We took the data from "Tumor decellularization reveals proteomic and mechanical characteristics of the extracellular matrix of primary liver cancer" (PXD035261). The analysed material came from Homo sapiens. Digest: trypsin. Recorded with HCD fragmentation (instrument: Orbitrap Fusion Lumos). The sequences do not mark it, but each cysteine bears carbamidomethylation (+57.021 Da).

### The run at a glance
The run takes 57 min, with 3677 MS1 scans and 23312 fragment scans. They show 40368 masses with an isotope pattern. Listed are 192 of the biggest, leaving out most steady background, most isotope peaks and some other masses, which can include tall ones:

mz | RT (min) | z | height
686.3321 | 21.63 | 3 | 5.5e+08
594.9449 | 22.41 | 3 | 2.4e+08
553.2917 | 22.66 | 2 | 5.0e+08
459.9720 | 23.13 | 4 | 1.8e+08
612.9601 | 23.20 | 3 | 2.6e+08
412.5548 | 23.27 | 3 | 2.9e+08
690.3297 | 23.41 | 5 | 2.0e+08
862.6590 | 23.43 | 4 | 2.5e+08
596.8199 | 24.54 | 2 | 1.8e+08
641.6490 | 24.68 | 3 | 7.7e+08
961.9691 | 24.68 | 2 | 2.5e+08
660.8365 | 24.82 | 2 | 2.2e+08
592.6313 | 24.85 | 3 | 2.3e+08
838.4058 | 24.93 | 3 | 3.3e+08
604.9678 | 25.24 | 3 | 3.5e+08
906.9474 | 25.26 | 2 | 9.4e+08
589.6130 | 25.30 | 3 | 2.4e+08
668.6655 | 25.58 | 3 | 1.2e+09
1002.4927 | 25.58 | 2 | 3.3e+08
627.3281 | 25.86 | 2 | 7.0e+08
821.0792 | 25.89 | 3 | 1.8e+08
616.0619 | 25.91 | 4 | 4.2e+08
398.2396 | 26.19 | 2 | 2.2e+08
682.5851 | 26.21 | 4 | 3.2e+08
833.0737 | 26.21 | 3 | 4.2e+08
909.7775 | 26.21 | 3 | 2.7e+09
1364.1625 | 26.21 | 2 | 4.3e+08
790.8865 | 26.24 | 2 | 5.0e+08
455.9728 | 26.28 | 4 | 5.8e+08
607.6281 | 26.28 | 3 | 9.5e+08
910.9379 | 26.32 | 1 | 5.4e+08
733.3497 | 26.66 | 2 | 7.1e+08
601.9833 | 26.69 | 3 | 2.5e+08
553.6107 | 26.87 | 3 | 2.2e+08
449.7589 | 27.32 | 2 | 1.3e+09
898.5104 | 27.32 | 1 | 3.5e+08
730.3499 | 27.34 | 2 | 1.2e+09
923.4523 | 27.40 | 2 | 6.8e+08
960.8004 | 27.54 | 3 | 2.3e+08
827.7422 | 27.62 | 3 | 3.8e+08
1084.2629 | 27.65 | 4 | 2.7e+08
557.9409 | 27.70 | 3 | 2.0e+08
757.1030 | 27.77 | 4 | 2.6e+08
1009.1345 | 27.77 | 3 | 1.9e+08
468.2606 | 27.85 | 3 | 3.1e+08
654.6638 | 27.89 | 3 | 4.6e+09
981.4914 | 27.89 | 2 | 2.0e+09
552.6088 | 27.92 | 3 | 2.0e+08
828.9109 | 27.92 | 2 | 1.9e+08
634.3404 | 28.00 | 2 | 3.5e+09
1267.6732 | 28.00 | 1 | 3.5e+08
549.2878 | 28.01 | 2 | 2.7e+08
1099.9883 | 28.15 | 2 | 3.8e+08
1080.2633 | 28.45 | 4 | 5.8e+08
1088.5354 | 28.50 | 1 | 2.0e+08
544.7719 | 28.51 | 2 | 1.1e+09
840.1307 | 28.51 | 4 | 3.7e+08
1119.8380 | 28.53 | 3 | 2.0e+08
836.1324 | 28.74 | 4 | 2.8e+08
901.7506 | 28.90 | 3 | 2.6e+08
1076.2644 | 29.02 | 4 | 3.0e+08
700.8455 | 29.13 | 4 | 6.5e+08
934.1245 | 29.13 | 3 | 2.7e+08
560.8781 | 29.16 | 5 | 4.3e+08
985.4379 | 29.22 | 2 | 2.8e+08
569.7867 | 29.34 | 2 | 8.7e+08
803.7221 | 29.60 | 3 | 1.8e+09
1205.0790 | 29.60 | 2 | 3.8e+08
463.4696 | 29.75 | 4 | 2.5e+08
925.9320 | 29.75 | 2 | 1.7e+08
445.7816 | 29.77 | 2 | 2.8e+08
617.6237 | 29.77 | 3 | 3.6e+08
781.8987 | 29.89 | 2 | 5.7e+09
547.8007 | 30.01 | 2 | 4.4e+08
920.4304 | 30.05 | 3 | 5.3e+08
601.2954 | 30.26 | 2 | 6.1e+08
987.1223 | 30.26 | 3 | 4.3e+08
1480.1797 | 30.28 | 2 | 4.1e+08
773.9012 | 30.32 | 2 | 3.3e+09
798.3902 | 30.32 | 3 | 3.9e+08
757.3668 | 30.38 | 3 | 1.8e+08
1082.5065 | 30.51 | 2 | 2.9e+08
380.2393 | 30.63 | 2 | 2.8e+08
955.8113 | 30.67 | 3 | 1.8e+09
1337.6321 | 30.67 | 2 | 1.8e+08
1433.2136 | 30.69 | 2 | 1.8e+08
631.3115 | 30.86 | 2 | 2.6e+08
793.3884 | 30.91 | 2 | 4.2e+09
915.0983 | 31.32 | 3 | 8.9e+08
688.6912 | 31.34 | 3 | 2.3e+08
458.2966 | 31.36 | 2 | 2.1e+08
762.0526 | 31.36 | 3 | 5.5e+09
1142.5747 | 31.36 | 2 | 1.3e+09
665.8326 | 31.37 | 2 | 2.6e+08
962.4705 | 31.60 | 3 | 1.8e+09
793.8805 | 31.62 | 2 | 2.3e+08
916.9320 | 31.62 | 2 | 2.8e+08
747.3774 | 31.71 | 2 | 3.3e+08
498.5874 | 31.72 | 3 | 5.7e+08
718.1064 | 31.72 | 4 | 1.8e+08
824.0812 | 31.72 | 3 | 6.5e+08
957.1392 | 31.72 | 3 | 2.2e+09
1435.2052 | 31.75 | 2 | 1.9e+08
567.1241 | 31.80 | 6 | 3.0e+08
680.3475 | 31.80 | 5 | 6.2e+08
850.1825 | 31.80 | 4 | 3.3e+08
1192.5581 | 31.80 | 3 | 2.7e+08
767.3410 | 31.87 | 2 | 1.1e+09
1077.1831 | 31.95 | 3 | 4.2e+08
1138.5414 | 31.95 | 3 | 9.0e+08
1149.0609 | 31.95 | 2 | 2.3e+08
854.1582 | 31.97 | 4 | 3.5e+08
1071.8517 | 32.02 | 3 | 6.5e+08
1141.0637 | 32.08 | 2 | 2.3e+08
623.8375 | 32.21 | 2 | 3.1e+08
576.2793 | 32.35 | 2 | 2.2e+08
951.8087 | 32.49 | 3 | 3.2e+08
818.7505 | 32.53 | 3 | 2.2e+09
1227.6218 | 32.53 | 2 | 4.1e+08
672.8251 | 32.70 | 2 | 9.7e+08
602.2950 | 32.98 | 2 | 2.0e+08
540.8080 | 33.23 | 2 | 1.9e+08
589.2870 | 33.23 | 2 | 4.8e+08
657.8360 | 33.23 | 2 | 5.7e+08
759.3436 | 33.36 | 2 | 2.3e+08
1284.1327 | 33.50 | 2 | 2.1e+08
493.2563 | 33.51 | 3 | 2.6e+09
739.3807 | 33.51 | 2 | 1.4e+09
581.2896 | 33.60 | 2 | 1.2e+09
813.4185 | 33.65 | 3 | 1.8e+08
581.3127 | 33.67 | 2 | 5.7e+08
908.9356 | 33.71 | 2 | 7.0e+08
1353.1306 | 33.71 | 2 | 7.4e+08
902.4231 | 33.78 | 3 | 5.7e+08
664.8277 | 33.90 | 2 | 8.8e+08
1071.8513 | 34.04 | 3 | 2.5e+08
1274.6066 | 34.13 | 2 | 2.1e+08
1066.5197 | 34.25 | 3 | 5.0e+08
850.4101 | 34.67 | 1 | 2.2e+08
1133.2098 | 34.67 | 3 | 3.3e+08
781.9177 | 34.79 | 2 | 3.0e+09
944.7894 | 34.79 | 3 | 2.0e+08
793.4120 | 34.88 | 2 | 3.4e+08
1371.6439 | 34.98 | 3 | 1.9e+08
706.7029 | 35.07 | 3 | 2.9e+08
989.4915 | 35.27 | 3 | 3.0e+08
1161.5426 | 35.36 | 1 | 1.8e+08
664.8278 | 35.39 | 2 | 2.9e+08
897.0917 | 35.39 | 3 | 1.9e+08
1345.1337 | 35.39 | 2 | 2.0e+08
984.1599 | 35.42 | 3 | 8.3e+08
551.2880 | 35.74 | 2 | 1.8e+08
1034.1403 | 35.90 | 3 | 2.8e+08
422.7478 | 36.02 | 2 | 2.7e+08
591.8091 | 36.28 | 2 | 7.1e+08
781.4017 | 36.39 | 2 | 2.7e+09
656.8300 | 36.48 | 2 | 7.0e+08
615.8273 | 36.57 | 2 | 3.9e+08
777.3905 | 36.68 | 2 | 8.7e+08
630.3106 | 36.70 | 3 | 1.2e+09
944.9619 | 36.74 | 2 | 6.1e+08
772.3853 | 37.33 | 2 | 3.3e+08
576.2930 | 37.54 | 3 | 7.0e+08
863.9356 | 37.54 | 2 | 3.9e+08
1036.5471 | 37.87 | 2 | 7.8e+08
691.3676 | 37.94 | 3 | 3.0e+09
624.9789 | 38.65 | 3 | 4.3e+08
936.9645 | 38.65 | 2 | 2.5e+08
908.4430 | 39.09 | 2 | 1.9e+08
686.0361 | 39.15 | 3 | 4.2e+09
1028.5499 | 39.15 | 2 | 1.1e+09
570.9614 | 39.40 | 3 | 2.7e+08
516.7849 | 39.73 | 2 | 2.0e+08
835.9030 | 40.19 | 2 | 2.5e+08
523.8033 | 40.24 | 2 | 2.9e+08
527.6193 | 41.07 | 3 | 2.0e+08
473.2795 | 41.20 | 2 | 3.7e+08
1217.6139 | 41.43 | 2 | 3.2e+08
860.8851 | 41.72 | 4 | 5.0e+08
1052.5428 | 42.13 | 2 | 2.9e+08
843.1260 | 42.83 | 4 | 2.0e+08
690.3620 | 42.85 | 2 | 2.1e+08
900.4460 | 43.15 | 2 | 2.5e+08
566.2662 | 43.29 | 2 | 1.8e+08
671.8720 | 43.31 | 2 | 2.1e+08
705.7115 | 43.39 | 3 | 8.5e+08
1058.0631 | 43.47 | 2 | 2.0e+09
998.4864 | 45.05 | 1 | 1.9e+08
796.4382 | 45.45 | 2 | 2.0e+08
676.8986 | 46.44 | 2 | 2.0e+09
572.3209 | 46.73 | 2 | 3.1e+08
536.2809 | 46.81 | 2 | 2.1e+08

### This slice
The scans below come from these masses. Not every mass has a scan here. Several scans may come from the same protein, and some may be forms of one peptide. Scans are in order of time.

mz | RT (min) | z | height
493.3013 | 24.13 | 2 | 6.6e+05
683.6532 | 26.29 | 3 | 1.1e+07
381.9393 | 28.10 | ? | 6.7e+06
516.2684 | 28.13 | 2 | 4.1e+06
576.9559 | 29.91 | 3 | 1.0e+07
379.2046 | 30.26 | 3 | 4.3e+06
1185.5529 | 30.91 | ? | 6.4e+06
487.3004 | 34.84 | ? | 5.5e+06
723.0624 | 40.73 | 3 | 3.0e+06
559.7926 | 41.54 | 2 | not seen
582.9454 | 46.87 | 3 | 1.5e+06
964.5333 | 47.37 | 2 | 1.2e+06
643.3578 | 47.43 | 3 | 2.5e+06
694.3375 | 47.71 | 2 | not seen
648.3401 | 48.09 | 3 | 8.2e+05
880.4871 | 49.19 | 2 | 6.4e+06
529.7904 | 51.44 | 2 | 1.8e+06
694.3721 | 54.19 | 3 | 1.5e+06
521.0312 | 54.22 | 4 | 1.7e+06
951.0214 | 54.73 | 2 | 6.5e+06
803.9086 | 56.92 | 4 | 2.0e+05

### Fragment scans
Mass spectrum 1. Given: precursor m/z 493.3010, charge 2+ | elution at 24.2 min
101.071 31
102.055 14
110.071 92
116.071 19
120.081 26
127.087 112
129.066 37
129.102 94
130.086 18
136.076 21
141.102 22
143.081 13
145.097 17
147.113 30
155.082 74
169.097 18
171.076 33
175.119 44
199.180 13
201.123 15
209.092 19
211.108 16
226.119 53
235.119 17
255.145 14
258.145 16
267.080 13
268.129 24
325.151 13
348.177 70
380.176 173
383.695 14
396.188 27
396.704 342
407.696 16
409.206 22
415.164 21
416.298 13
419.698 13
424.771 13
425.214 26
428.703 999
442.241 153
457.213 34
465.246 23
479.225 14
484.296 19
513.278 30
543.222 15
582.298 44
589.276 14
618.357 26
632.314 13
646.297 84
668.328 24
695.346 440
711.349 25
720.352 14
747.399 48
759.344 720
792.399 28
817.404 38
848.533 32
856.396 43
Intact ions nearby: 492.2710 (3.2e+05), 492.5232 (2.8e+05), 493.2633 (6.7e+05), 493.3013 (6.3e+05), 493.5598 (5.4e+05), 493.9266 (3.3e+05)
Ion assignments:
147.113  y1+ +K
848.533  y7+
424.771  y7++
235.119  b2+ +HP
129.102  y1-H2O+
130.086  y1-NH3+
258.145  y2-NH3+
484.296  p-H2O++
101.071  imm Q
110.071  imm H
Best hit: HPLLHIQK (probable, 85%); alternatively anything else (unlikely, 15%)
From: Endoplasmic reticulum resident protein 44 (ERP44, Q9BS26)

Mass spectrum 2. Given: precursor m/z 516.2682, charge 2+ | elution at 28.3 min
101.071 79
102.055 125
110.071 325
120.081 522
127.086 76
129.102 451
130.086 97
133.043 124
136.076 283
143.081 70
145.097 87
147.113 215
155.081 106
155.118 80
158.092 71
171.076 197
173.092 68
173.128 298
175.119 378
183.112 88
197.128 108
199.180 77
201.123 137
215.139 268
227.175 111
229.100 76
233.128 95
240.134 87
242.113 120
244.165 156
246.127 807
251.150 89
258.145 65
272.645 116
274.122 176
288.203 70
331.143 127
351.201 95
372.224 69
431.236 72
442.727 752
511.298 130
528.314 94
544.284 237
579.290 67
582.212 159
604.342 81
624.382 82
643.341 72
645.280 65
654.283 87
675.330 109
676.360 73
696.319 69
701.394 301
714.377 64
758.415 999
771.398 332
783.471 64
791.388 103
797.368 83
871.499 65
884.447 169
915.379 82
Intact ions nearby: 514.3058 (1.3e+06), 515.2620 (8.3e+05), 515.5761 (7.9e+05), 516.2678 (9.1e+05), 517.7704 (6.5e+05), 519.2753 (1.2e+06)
Ion assignments:
175.119  y1+ +R
604.342  y5+
701.394  y6+ +P
351.201  y6++
758.415  y7+ +G
871.499  y8+ +L
274.122  b2+ +CL
331.143  b3+ +G
158.092  y1-NH3+
133.043  a1+
246.127  a2+
242.113  internal-GPS
101.071  imm Q
Best hit: CLGPSIQTR (confident, 99%)
From: Thrombospondin-2 (THBS2, P35442)

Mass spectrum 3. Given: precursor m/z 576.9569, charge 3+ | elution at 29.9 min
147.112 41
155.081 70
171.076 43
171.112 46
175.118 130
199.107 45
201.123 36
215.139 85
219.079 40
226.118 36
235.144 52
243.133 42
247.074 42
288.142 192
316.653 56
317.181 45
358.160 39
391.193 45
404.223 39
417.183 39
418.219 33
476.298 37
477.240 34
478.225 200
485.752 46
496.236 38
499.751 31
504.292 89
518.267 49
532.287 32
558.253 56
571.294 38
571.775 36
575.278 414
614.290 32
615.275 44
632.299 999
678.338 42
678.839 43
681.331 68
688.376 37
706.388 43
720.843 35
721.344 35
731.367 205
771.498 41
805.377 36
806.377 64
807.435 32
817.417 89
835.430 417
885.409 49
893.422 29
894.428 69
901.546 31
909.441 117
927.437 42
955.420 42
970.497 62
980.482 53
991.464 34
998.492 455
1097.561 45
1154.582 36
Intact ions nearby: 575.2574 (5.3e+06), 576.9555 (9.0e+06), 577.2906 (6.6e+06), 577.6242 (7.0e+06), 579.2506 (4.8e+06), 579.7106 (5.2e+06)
Ion assignments:
175.118  y1+ +R
391.193  y3+ +SE
478.225  y4+ +S
575.278  y5+ +P
288.142  y5++
632.299  y6+ +G
316.653  y6++
731.367  y7+ +V
894.428  y8+ +Y
171.112  b2+ +LG
504.292  b5+ +PHV
706.388  b7+ +TT
835.430  b8+ +E
418.219  b8++
998.492  b9+ +Y
499.751  b9++
1097.561  b10+ +V
1154.582  b11+ +G
558.253  y5-NH3+
614.290  y6-H2O+
615.275  y6-NH3+
688.376  b7-H2O+
817.417  b8-H2O+
980.482  b9-H2O+
476.298  a5+
807.435  a8+
970.497  a9+
155.081  internal-GP
201.123  internal-VT
Best hit: LGPHVTTEYVGPSSER (confident, 99%)
From: Thrombospondin-2 (THBS2, P35442)

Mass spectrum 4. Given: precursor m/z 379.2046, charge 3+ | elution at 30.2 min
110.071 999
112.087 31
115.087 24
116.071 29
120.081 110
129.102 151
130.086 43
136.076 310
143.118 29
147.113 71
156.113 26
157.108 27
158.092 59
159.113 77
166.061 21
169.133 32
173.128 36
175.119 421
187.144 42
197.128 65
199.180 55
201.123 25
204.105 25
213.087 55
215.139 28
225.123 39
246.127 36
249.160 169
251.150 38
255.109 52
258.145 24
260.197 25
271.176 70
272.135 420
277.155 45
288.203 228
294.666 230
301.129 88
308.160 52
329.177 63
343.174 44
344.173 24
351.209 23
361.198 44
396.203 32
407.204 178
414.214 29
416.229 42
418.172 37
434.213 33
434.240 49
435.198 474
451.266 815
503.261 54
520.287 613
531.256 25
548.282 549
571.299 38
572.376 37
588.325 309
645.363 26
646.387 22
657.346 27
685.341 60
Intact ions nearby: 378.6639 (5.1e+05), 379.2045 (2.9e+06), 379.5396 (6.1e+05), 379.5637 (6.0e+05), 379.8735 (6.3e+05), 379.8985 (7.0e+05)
Ion assignments:
175.119  y1+ +R
288.203  y2+ +I
451.266  y3+ +Y
588.325  y4+ +H
294.666  y4++
351.209  y5++ +L
272.135  b2+ +RD
435.198  b3+ +Y
548.282  b4+ +L
685.341  b5+ +H
343.174  b5++
157.108  y1-H2O+
158.092  y1-NH3+
271.176  y2-NH3+
434.240  y3-NH3+
571.299  y4-NH3+
255.109  b2-NH3+
418.172  b3-NH3+
531.256  b4-NH3+
407.204  a3+
520.287  a4+
657.346  a5+
249.160  internal-YL-CO
251.150  internal-LH
277.155  internal-YL
301.129  internal-HY
414.214  internal-YLH
110.071  imm H
112.087  imm R-NH3
136.076  imm Y
Best hit: RDYLHYIR (confident, 99%)
From: Small ribosomal subunit protein uS17 (RPS11, P62280)

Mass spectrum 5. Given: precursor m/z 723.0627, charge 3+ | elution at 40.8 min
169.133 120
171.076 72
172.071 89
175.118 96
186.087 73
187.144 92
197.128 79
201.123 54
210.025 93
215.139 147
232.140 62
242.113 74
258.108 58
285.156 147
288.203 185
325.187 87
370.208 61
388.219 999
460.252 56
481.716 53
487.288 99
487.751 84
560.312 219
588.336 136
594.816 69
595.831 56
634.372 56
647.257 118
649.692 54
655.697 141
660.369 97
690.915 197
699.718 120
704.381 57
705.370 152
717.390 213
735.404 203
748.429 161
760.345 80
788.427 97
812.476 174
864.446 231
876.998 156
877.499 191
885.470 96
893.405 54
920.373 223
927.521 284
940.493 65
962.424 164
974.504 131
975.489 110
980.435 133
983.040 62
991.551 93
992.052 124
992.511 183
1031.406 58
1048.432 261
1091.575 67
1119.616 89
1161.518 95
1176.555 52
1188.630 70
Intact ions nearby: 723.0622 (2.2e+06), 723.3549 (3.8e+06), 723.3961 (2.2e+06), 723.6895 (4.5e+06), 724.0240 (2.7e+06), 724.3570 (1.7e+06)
Ion assignments:
175.118  y1+ +R
288.203  y2+ +L
885.470  y7+
634.372  y10++ +LLR
690.915  y11++ +I
748.429  y12++ +D
812.476  y13++ +K
876.998  y14++ +E
927.521  y15++ +T
991.551  y16++ +Q
186.087  b2+ +AN
940.493  b16++
983.040  y16-NH3++
717.390  p-NH3+++
877.499  y14++ 13C
992.052  y16++ 13C
Best hit: ANQTEKDILLRPELEELR (confident, 99%)
From: NADH-cytochrome b5 reductase 3 (CYB5R3, P00387)

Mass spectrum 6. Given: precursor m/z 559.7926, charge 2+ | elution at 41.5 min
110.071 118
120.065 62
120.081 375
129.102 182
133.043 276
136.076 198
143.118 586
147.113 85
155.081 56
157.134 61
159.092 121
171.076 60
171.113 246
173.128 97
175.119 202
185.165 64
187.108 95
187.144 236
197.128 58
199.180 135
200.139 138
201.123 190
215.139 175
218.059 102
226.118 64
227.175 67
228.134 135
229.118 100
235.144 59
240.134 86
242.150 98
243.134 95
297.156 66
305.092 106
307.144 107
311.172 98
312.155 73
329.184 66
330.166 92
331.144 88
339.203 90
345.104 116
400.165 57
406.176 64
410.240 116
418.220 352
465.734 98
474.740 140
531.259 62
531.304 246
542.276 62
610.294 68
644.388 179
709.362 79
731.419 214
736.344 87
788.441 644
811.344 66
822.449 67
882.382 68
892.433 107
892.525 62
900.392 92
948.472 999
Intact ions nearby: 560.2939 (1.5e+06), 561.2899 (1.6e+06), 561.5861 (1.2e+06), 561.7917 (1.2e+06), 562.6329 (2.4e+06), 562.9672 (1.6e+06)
Ion assignments:
175.119  y1+ +R
418.220  y3+ +GW
531.304  y4+ +I
644.388  y5+ +L
731.419  y6+ +S
788.441  y7+ +G
948.472  y8+ +C
474.740  y8++
171.113  b2+ +AV
331.144  b3+ +C
465.734  y8-H2O++
143.118  a2+
173.128  internal-SL-CO
199.180  internal-LI-CO
201.123  internal-SL
218.059  internal-CG
227.175  internal-LI
305.092  internal-CGS
133.043  imm C(cam)
159.092  imm W
Best hit: AVCGSLIGWR (confident, 99%)
From: Integrin beta-1 (ITGB1, P05556)

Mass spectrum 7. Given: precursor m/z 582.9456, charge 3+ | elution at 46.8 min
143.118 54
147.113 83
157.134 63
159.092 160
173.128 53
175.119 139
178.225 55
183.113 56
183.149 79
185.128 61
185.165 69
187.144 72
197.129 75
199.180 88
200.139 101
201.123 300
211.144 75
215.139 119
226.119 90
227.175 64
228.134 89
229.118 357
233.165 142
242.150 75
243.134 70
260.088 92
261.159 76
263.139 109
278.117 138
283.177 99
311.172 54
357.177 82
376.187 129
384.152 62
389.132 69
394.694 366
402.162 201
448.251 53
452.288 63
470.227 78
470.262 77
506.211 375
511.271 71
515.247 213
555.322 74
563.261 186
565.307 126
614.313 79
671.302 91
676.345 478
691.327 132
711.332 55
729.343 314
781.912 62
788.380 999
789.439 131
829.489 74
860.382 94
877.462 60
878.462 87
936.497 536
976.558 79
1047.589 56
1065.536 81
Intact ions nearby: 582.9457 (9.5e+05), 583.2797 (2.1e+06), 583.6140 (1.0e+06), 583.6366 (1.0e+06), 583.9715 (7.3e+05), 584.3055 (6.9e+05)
Ion assignments:
278.117  y2+ +CV
506.211  y4+ +PM
691.327  y6+ +GK
788.380  y7+ +P
394.694  y7++
260.088  b3+ +SGD
402.162  b5+ +AA
515.247  b6+ +I
614.313  b7+ +V
729.343  b8+ +D
860.382  b9+ +M
384.152  b5-H2O+
711.332  b8-H2O+
283.177  internal-PGK
389.132  internal-PMC
511.271  internal-PGKPM
671.302  internal-PGKPMC
Best hit: SGDAAIVDMVPGKPMCV (confident, 99%)
From: Elongation factor 1-alpha 1 (EEF1A1, P68104) (or a close relative)

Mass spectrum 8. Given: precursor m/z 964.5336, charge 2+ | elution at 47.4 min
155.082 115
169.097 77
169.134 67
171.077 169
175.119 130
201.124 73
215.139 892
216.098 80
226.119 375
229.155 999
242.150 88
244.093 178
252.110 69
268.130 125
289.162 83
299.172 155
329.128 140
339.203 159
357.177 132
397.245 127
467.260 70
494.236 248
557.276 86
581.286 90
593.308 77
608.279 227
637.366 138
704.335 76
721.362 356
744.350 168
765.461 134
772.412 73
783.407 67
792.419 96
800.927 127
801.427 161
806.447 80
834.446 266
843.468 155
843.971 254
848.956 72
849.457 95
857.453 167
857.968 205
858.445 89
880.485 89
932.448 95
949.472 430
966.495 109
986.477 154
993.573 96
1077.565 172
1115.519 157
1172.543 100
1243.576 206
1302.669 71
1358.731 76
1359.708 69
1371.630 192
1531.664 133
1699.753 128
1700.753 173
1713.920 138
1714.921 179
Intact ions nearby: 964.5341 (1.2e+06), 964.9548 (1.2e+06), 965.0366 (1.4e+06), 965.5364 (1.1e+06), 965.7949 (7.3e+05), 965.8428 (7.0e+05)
Ion assignments:
215.139  y2+ +PV
244.093  b2+ +NE
357.177  b3+ +L
494.236  b4+ +H
608.279  b5+ +N
721.362  b6+ +L
834.446  b7+ +L
949.472  b8+ +D
1077.565  b9+ +K
1302.669  b11+ +PQ
772.412  b13++ +LQ
800.927  b14++ +G
1713.920  b15+ +I
704.335  b6-NH3+
932.448  b8-NH3+
792.419  b14-NH3++
848.956  b15-NH3++
216.098  a2+
806.447  a7+
299.172  internal-LQG
339.203  internal-PQL
467.260  internal-PQLQ
637.366  internal-PQLQGI
801.427  b14++ 13C
849.457  b15-NH3++ 13C
1714.921  b15+ 13C
Best hit: NELHNLLDKPQLQGIPV (confident, 99%)
From: ADP-ribosylation factor-like protein 8A (ARL8A, Q96BM9) (or a close relative)

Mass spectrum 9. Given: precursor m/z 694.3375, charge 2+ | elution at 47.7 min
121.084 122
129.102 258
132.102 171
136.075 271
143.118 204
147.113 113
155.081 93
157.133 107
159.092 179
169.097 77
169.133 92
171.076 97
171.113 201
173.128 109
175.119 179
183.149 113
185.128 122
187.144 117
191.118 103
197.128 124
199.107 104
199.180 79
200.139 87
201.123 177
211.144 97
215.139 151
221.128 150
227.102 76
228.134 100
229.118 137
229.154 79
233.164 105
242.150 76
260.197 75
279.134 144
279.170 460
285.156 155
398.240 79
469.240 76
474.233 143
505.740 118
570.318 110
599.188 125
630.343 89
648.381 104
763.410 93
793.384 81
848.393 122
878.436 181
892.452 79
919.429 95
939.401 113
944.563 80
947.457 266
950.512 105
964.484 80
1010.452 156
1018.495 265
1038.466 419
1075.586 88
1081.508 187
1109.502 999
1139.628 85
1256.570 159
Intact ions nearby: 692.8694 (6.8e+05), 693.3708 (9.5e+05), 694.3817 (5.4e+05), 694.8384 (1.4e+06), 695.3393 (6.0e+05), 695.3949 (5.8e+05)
Ion assignments:
132.102  y1+ +L
279.170  y2+ +F
171.113  b2+ +VA
285.156  b3+ +N
398.240  b4+ +I
648.381  b6+ +LH
763.410  b7+ +D
878.436  b8+ +D
1038.466  b9+ +C
1109.502  b10+ +A
1256.570  b11+ +F
143.118  a2+
1081.508  a10+
Best hit: VANILHDDCAFL (confident, 99%)
From: Endoplasmic reticulum resident protein 44 (ERP44, Q9BS26)

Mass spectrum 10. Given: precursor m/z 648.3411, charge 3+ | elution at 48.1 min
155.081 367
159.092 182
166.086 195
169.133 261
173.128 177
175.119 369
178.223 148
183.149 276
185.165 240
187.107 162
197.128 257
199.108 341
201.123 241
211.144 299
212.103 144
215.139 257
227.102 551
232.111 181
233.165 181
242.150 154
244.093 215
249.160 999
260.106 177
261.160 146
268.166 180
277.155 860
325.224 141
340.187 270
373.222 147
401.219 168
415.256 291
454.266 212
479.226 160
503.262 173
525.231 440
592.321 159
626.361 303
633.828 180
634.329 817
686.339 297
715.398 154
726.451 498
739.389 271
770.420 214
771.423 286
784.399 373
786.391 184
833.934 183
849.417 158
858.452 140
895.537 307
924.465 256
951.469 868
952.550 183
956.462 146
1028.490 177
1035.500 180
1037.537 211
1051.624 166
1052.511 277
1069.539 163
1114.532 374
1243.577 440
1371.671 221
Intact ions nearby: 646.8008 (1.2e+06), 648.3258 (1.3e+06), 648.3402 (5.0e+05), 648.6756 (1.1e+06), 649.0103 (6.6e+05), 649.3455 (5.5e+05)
Ion assignments:
175.119  y1+ +R
592.321  y5+
739.389  y6+ +F
951.469  y8+ +PD
1114.532  y9+ +Y
1243.577  y10+ +E
1371.671  y11+ +K
686.339  y11++
784.399  y13++ +PV
833.934  y14++ +V
277.155  b2+ +LY
249.160  a2+
325.224  internal-PVK
454.266  internal-PVKE
Best hit: LYVPVKEYPDFNFVGR (confident, 99%)
From: KH domain-containing RNA-binding protein QKI (QKI, Q96PU8)

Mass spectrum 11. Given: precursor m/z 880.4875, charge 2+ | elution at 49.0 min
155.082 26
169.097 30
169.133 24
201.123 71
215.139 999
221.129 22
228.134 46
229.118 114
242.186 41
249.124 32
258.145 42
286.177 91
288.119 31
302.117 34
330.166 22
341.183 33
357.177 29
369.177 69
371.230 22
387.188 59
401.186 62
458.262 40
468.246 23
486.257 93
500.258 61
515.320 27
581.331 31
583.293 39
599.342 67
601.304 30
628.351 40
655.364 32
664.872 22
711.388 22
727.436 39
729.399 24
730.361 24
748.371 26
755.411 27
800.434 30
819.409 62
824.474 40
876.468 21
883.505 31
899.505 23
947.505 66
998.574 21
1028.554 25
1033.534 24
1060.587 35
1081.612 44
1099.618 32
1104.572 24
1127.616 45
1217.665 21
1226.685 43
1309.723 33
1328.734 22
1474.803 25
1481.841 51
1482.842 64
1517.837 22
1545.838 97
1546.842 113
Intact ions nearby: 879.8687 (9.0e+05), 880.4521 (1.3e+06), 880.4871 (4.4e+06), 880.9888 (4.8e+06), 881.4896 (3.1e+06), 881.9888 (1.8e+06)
Ion assignments:
215.139  y2+ +PV
286.177  y3+ +A
1033.534  y10+
229.118  b2+ +VE
330.166  b3+ +T
387.188  b4+ +G
486.257  b5+ +V
599.342  b6+ +L
727.436  b7+ +K
1028.554  b10+ +P(+15.99)GM
1127.616  b11+ +V
1226.685  b12+ +V
1474.803  b14+ +TF
1545.838  b15+ +A
369.177  b4-H2O+
468.246  b5-H2O+
1309.723  b13-H2O+
655.364  b13-H2O++
201.123  a2+
458.262  a5+
1099.618  a11+
1517.837  a15+
169.097  internal-AP
221.129  internal-TF-CO
242.186  internal-LK
249.124  internal-TF
258.145  internal-TGV
288.119  internal-ETG
302.117  internal-P(+15.99)GM
371.230  internal-TGVL
401.186  internal-P(+15.99)GMV
500.258  internal-P(+15.99)GMVV
601.304  internal-P(+15.99)GMVVT
1546.842  b15+ 13C
Best hit: VETGVLKP(+15.99)GMVVTFAPV (probable, 90%); alternatively VETGVLKPGM(+15.99)VVTFAPV (unlikely, 10%)
From: Elongation factor 1-alpha 1 (EEF1A1, P68104) (or a close relative)

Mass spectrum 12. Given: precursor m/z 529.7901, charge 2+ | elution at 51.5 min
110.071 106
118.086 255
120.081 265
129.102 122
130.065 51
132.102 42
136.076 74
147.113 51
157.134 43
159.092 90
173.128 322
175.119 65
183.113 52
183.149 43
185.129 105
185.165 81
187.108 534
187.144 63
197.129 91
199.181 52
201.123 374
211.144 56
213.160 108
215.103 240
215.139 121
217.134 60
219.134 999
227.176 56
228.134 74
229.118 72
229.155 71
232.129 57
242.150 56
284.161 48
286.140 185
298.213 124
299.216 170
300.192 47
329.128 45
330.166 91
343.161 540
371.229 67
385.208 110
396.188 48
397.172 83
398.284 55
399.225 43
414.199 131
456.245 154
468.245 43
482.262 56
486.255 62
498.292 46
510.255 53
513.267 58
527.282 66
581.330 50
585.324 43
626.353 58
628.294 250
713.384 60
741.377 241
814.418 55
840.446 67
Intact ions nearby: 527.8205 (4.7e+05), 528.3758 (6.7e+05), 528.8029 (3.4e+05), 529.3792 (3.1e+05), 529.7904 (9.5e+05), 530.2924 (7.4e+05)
Ion assignments:
118.086  y1+ +V
219.134  y2+ +T
215.103  b2+ +DV
343.161  b3+ +Q
456.245  b4+ +I
513.267  b5+ +G
628.294  b6+ +D
741.377  b7+ +I
840.446  b8+ +V
201.123  y2-H2O+
300.192  y3-H2O+
585.324  y6-H2O+
187.108  a2+
713.384  a7+
185.165  internal-IV-CO
213.160  internal-IV
228.134  internal-VQ
229.118  internal-DI
242.150  internal-QI
286.140  internal-IGD
385.208  internal-GDIV
399.225  internal-IGDI
414.199  internal-QIGD
Best hit: DVQIGDIVTV (confident, 99%)
From: Small ribosomal subunit protein uS17 (RPS11, P62280)

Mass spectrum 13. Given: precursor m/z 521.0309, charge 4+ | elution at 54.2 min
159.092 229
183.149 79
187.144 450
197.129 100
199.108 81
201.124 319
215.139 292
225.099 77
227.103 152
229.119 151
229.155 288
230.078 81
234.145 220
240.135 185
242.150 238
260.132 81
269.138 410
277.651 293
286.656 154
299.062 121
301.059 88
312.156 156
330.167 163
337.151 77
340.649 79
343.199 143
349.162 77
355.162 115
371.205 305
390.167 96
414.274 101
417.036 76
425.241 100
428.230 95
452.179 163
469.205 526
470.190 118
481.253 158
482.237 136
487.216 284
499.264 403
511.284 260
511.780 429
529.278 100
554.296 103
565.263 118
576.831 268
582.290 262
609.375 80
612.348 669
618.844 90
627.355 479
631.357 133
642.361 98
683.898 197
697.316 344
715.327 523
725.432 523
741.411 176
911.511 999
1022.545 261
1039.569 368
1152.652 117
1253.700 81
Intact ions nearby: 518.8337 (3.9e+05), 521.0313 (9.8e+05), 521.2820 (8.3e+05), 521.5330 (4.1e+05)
Ion assignments:
234.145  y2+ +SK
371.205  y3+ +H
499.264  y4+ +Q
612.348  y5+ +I
725.432  y6+ +L
911.511  y7+ +W
1039.569  y8+ +Q
1152.652  y9+ +L
576.831  y9++
1253.700  y10+ +T
627.355  y10++
683.898  y11++ +I
741.411  y12++ +D
487.216  b4+
715.327  b6+ +ID
481.253  y4-H2O+
482.237  y4-NH3+
1022.545  y8-NH3+
511.284  y8-H2O++
511.780  y8-NH3++
618.844  y10-NH3++
240.135  b2-H2O+
355.162  b3-H2O+
469.205  b4-H2O+
470.190  b4-NH3+
582.290  b5-H2O+
697.316  b6-H2O+
349.162  b6-H2O++
187.144  internal-IT-CO
197.129  internal-IT-H2O
201.124  internal-ID-CO
215.139  internal-IT
225.099  internal-HS
229.119  internal-ID
230.078  internal-DN
242.150  internal-LQ
312.156  internal-DIT-H2O
330.167  internal-DIT
343.199  internal-TLQ
428.230  internal-LQW
529.278  internal-TLQW
159.092  imm W
Best hit: EKDNIDITLQWLIQHSK (confident, 99%)
From: ADP-ribosylation factor-like protein 8A (ARL8A, Q96BM9) (or a close relative)

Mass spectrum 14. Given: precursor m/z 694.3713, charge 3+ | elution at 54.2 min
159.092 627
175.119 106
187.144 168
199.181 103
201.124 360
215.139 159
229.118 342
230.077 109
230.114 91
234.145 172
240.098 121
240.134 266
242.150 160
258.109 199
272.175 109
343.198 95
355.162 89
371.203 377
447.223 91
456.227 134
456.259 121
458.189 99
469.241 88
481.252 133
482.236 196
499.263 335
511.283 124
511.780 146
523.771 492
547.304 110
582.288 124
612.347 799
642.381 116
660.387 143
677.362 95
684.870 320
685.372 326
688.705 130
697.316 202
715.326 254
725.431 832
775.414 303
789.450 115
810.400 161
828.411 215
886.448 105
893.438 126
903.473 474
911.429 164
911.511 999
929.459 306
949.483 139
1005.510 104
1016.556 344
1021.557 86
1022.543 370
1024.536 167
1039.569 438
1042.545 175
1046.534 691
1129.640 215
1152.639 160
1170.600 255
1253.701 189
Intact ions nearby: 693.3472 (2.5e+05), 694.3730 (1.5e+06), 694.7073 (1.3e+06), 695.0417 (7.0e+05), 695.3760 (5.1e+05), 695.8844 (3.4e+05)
Same neutral mass as scan 13, at another charge and at about the same time. Shared peaks include that scan's y2+, y3+, y4+, y5+, y6+, y7+, y8+ and y10+.
Ion assignments:
234.145  y2+ +SK
371.203  y3+ +H
499.263  y4+ +Q
612.347  y5+ +I
725.431  y6+ +L
911.511  y7+ +W
456.259  y7++
1039.569  y8+ +Q
1253.701  y10+ +TL
715.326  b6+
828.411  b7+ +I
929.459  b8+ +T
1042.545  b9+ +L
1170.600  b10+ +Q
481.252  y4-H2O+
482.236  y4-NH3+
1021.557  y8-H2O+
1022.543  y8-NH3+
511.283  y8-H2O++
511.780  y8-NH3++
240.134  b2-H2O+
355.162  b3-H2O+
582.288  b5-H2O+
697.316  b6-H2O+
810.400  b7-H2O+
456.227  b8-H2O++
1024.536  b9-H2O+
187.144  internal-IT-CO
201.124  internal-ID-CO
215.139  internal-IT
229.118  internal-ID
230.077  internal-DN
242.150  internal-LQ
343.198  internal-TLQ
458.189  internal-DNID
159.092  imm W
Best hit: EKDNIDITLQWLIQHSK (confident, 99%)
From: ADP-ribosylation factor-like protein 8A (ARL8A, Q96BM9) (or a close relative)

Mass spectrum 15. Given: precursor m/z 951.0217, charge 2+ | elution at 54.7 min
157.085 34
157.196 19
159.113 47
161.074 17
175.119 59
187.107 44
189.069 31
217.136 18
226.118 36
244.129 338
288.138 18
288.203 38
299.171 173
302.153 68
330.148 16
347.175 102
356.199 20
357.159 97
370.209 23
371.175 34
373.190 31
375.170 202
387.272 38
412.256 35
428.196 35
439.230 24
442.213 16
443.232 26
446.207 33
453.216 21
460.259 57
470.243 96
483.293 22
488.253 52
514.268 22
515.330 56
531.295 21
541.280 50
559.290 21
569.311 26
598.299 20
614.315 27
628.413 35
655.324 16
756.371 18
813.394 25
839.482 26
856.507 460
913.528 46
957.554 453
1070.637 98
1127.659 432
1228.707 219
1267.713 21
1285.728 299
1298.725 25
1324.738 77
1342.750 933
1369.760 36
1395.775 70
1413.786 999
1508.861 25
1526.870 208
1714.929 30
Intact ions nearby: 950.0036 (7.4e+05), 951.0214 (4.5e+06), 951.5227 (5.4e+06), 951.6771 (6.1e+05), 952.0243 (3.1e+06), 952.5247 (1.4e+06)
Ion assignments:
175.119  y1+ +R
288.203  y2+ +I
387.272  y3+ +V
515.330  y4+ +Q
628.413  y5+ +L
856.507  y7+ +PM
957.554  y8+ +T
1070.637  y9+ +I
1127.659  y10+ +G
1228.707  y11+ +T
1285.728  y12+ +G
1342.750  y13+ +G
1413.786  y14+ +A
1526.870  y15+ +I
1714.929  y17+ +GM
187.107  b2+ +SV
244.129  b3+ +G
375.170  b4+ +M
488.253  b5+ +I
559.290  b6+ +A
839.482  y7-NH3+
1267.713  y12-H2O+
1324.738  y13-H2O+
1395.775  y14-H2O+
1508.861  y15-H2O+
226.118  b3-H2O+
357.159  b4-H2O+
470.243  b5-H2O+
541.280  b6-H2O+
598.299  b7-H2O+
655.324  b8-H2O+
756.371  b9-H2O+
813.394  b10-H2O+
159.113  a2+
347.175  a4+
460.259  a5+
531.295  a6+
161.074  internal-GM-CO
189.069  internal-GM
288.138  internal-VGM
299.171  internal-IAGG
302.153  internal-GMI
330.148  internal-TPM
373.190  internal-MLQ
443.232  internal-ITPM
569.311  internal-PMLQV
Best hit: SVGMIAGGTGITPMLQVIR (confident, 99%)
From: NADH-cytochrome b5 reductase 3 (CYB5R3, P00387)

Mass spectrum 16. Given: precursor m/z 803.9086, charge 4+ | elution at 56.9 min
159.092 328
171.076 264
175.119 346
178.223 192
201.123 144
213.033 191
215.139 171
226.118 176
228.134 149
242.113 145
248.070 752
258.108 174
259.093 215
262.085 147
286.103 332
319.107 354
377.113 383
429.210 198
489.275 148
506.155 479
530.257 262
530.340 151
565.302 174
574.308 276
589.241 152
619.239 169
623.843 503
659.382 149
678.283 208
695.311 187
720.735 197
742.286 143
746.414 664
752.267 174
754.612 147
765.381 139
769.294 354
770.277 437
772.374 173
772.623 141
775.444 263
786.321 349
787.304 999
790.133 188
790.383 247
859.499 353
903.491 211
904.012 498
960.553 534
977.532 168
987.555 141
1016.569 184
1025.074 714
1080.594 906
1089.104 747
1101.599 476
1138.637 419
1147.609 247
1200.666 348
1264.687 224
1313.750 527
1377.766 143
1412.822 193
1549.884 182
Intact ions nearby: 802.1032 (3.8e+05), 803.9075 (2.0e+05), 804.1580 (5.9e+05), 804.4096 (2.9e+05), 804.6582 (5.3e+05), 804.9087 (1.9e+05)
Ion assignments:
175.119  y1+ +R
530.340  y4+ +NLK
659.382  y5+ +E
746.414  y6+ +S
859.499  y7+ +L
987.555  y8+ +Q
1101.599  y9+ +N
1200.666  y10+ +V
1313.750  y11+ +L
1412.822  y12+ +V
1549.884  y13+ +H
775.444  y13++
904.012  y16++ +SGL
960.553  y17++ +L
1025.074  y18++ +E
1089.104  y19++ +Q
1138.637  y20++ +V
248.070  b2+ +SC
377.113  b3+ +E
506.155  b4+ +E
619.239  b5+ +L
1016.569  y18-NH3++
1080.594  y19-NH3++
201.123  internal-LS
228.134  internal-VQ
258.108  internal-QE
259.093  internal-EE
262.085  internal-NM(+15.99)
319.107  internal-GNM(+15.99)
Best hit: SCEELGNM(+15.99)VQELSGLHVLVNQLSENLKR (confident, 99%)
From: Thrombospondin-2 (THBS2, P35442)

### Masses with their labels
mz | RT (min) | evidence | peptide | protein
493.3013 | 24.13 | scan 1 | HPLLHIQK | ERP44
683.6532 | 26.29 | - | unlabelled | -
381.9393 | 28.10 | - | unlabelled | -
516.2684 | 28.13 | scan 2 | CLGPSIQTR | THBS2
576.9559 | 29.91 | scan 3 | LGPHVTTEYVGPSSER | THBS2
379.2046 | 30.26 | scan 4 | RDYLHYIR | RPS11
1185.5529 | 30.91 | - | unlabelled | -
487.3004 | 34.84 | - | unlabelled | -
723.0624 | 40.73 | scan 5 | ANQTEKDILLRPELEELR | CYB5R3
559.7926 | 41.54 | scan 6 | AVCGSLIGWR | ITGB1
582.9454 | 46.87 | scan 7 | SGDAAIVDMVPGKPMCV | EEF1A1 (or a close relative)
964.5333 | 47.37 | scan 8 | NELHNLLDKPQLQGIPV | ARL8A (or a close relative)
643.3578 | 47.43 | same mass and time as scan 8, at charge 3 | NELHNLLDKPQLQGIPV | ARL8A (or a close relative)
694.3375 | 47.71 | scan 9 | VANILHDDCAFL | ERP44
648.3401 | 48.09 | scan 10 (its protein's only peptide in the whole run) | LYVPVKEYPDFNFVGR | QKI (rests on one peptide)
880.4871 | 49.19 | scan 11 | VETGVLKP(+15.99)GMVVTFAPV (site uncertain) | EEF1A1 (or a close relative)
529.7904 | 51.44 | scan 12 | DVQIGDIVTV | RPS11
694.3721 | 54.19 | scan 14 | EKDNIDITLQWLIQHSK | ARL8A (or a close relative)
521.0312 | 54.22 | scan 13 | EKDNIDITLQWLIQHSK | ARL8A (or a close relative)
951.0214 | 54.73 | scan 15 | SVGMIAGGTGITPMLQVIR | CYB5R3
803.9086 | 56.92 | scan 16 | SCEELGNM(+15.99)VQELSGLHVLVNQLSENLKR | THBS2

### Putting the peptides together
- Scans 1 and 9: 2 peptides of Endoplasmic reticulum resident protein 44 (ERP44, Q9BS26). These scans cover residues 181-192 and 306-313 of its 406 residues.
- Scans 2, 3 and 16: 3 peptides of Thrombospondin-2 (THBS2, P35442). These scans cover residues 246-261, 269-296 and 415-423 of its 1172 residues.
- Scans 4 and 12: 2 peptides of Small ribosomal subunit protein uS17 (RPS11, P62280). These scans cover residues 90-97 and 119-128 of its 158 residues.
- Scans 5 and 15: 2 peptides of NADH-cytochrome b5 reductase 3 (CYB5R3, P00387). These scans cover residues 174-192 and 209-226 of its 301 residues.
- Scans 7 and 11: 2 peptides of Elongation factor 1-alpha 1 (EEF1A1, P68104). These scans cover residues 267-283 and 396-412 of its 462 residues. Each could also come from a close relative.
- Scans 8, 13 and 14: 2 peptides of ADP-ribosylation factor-like protein 8A (ARL8A, Q96BM9). These scans cover residues 109-125 and 166-182 of its 186 residues. Each could also come from a close relative.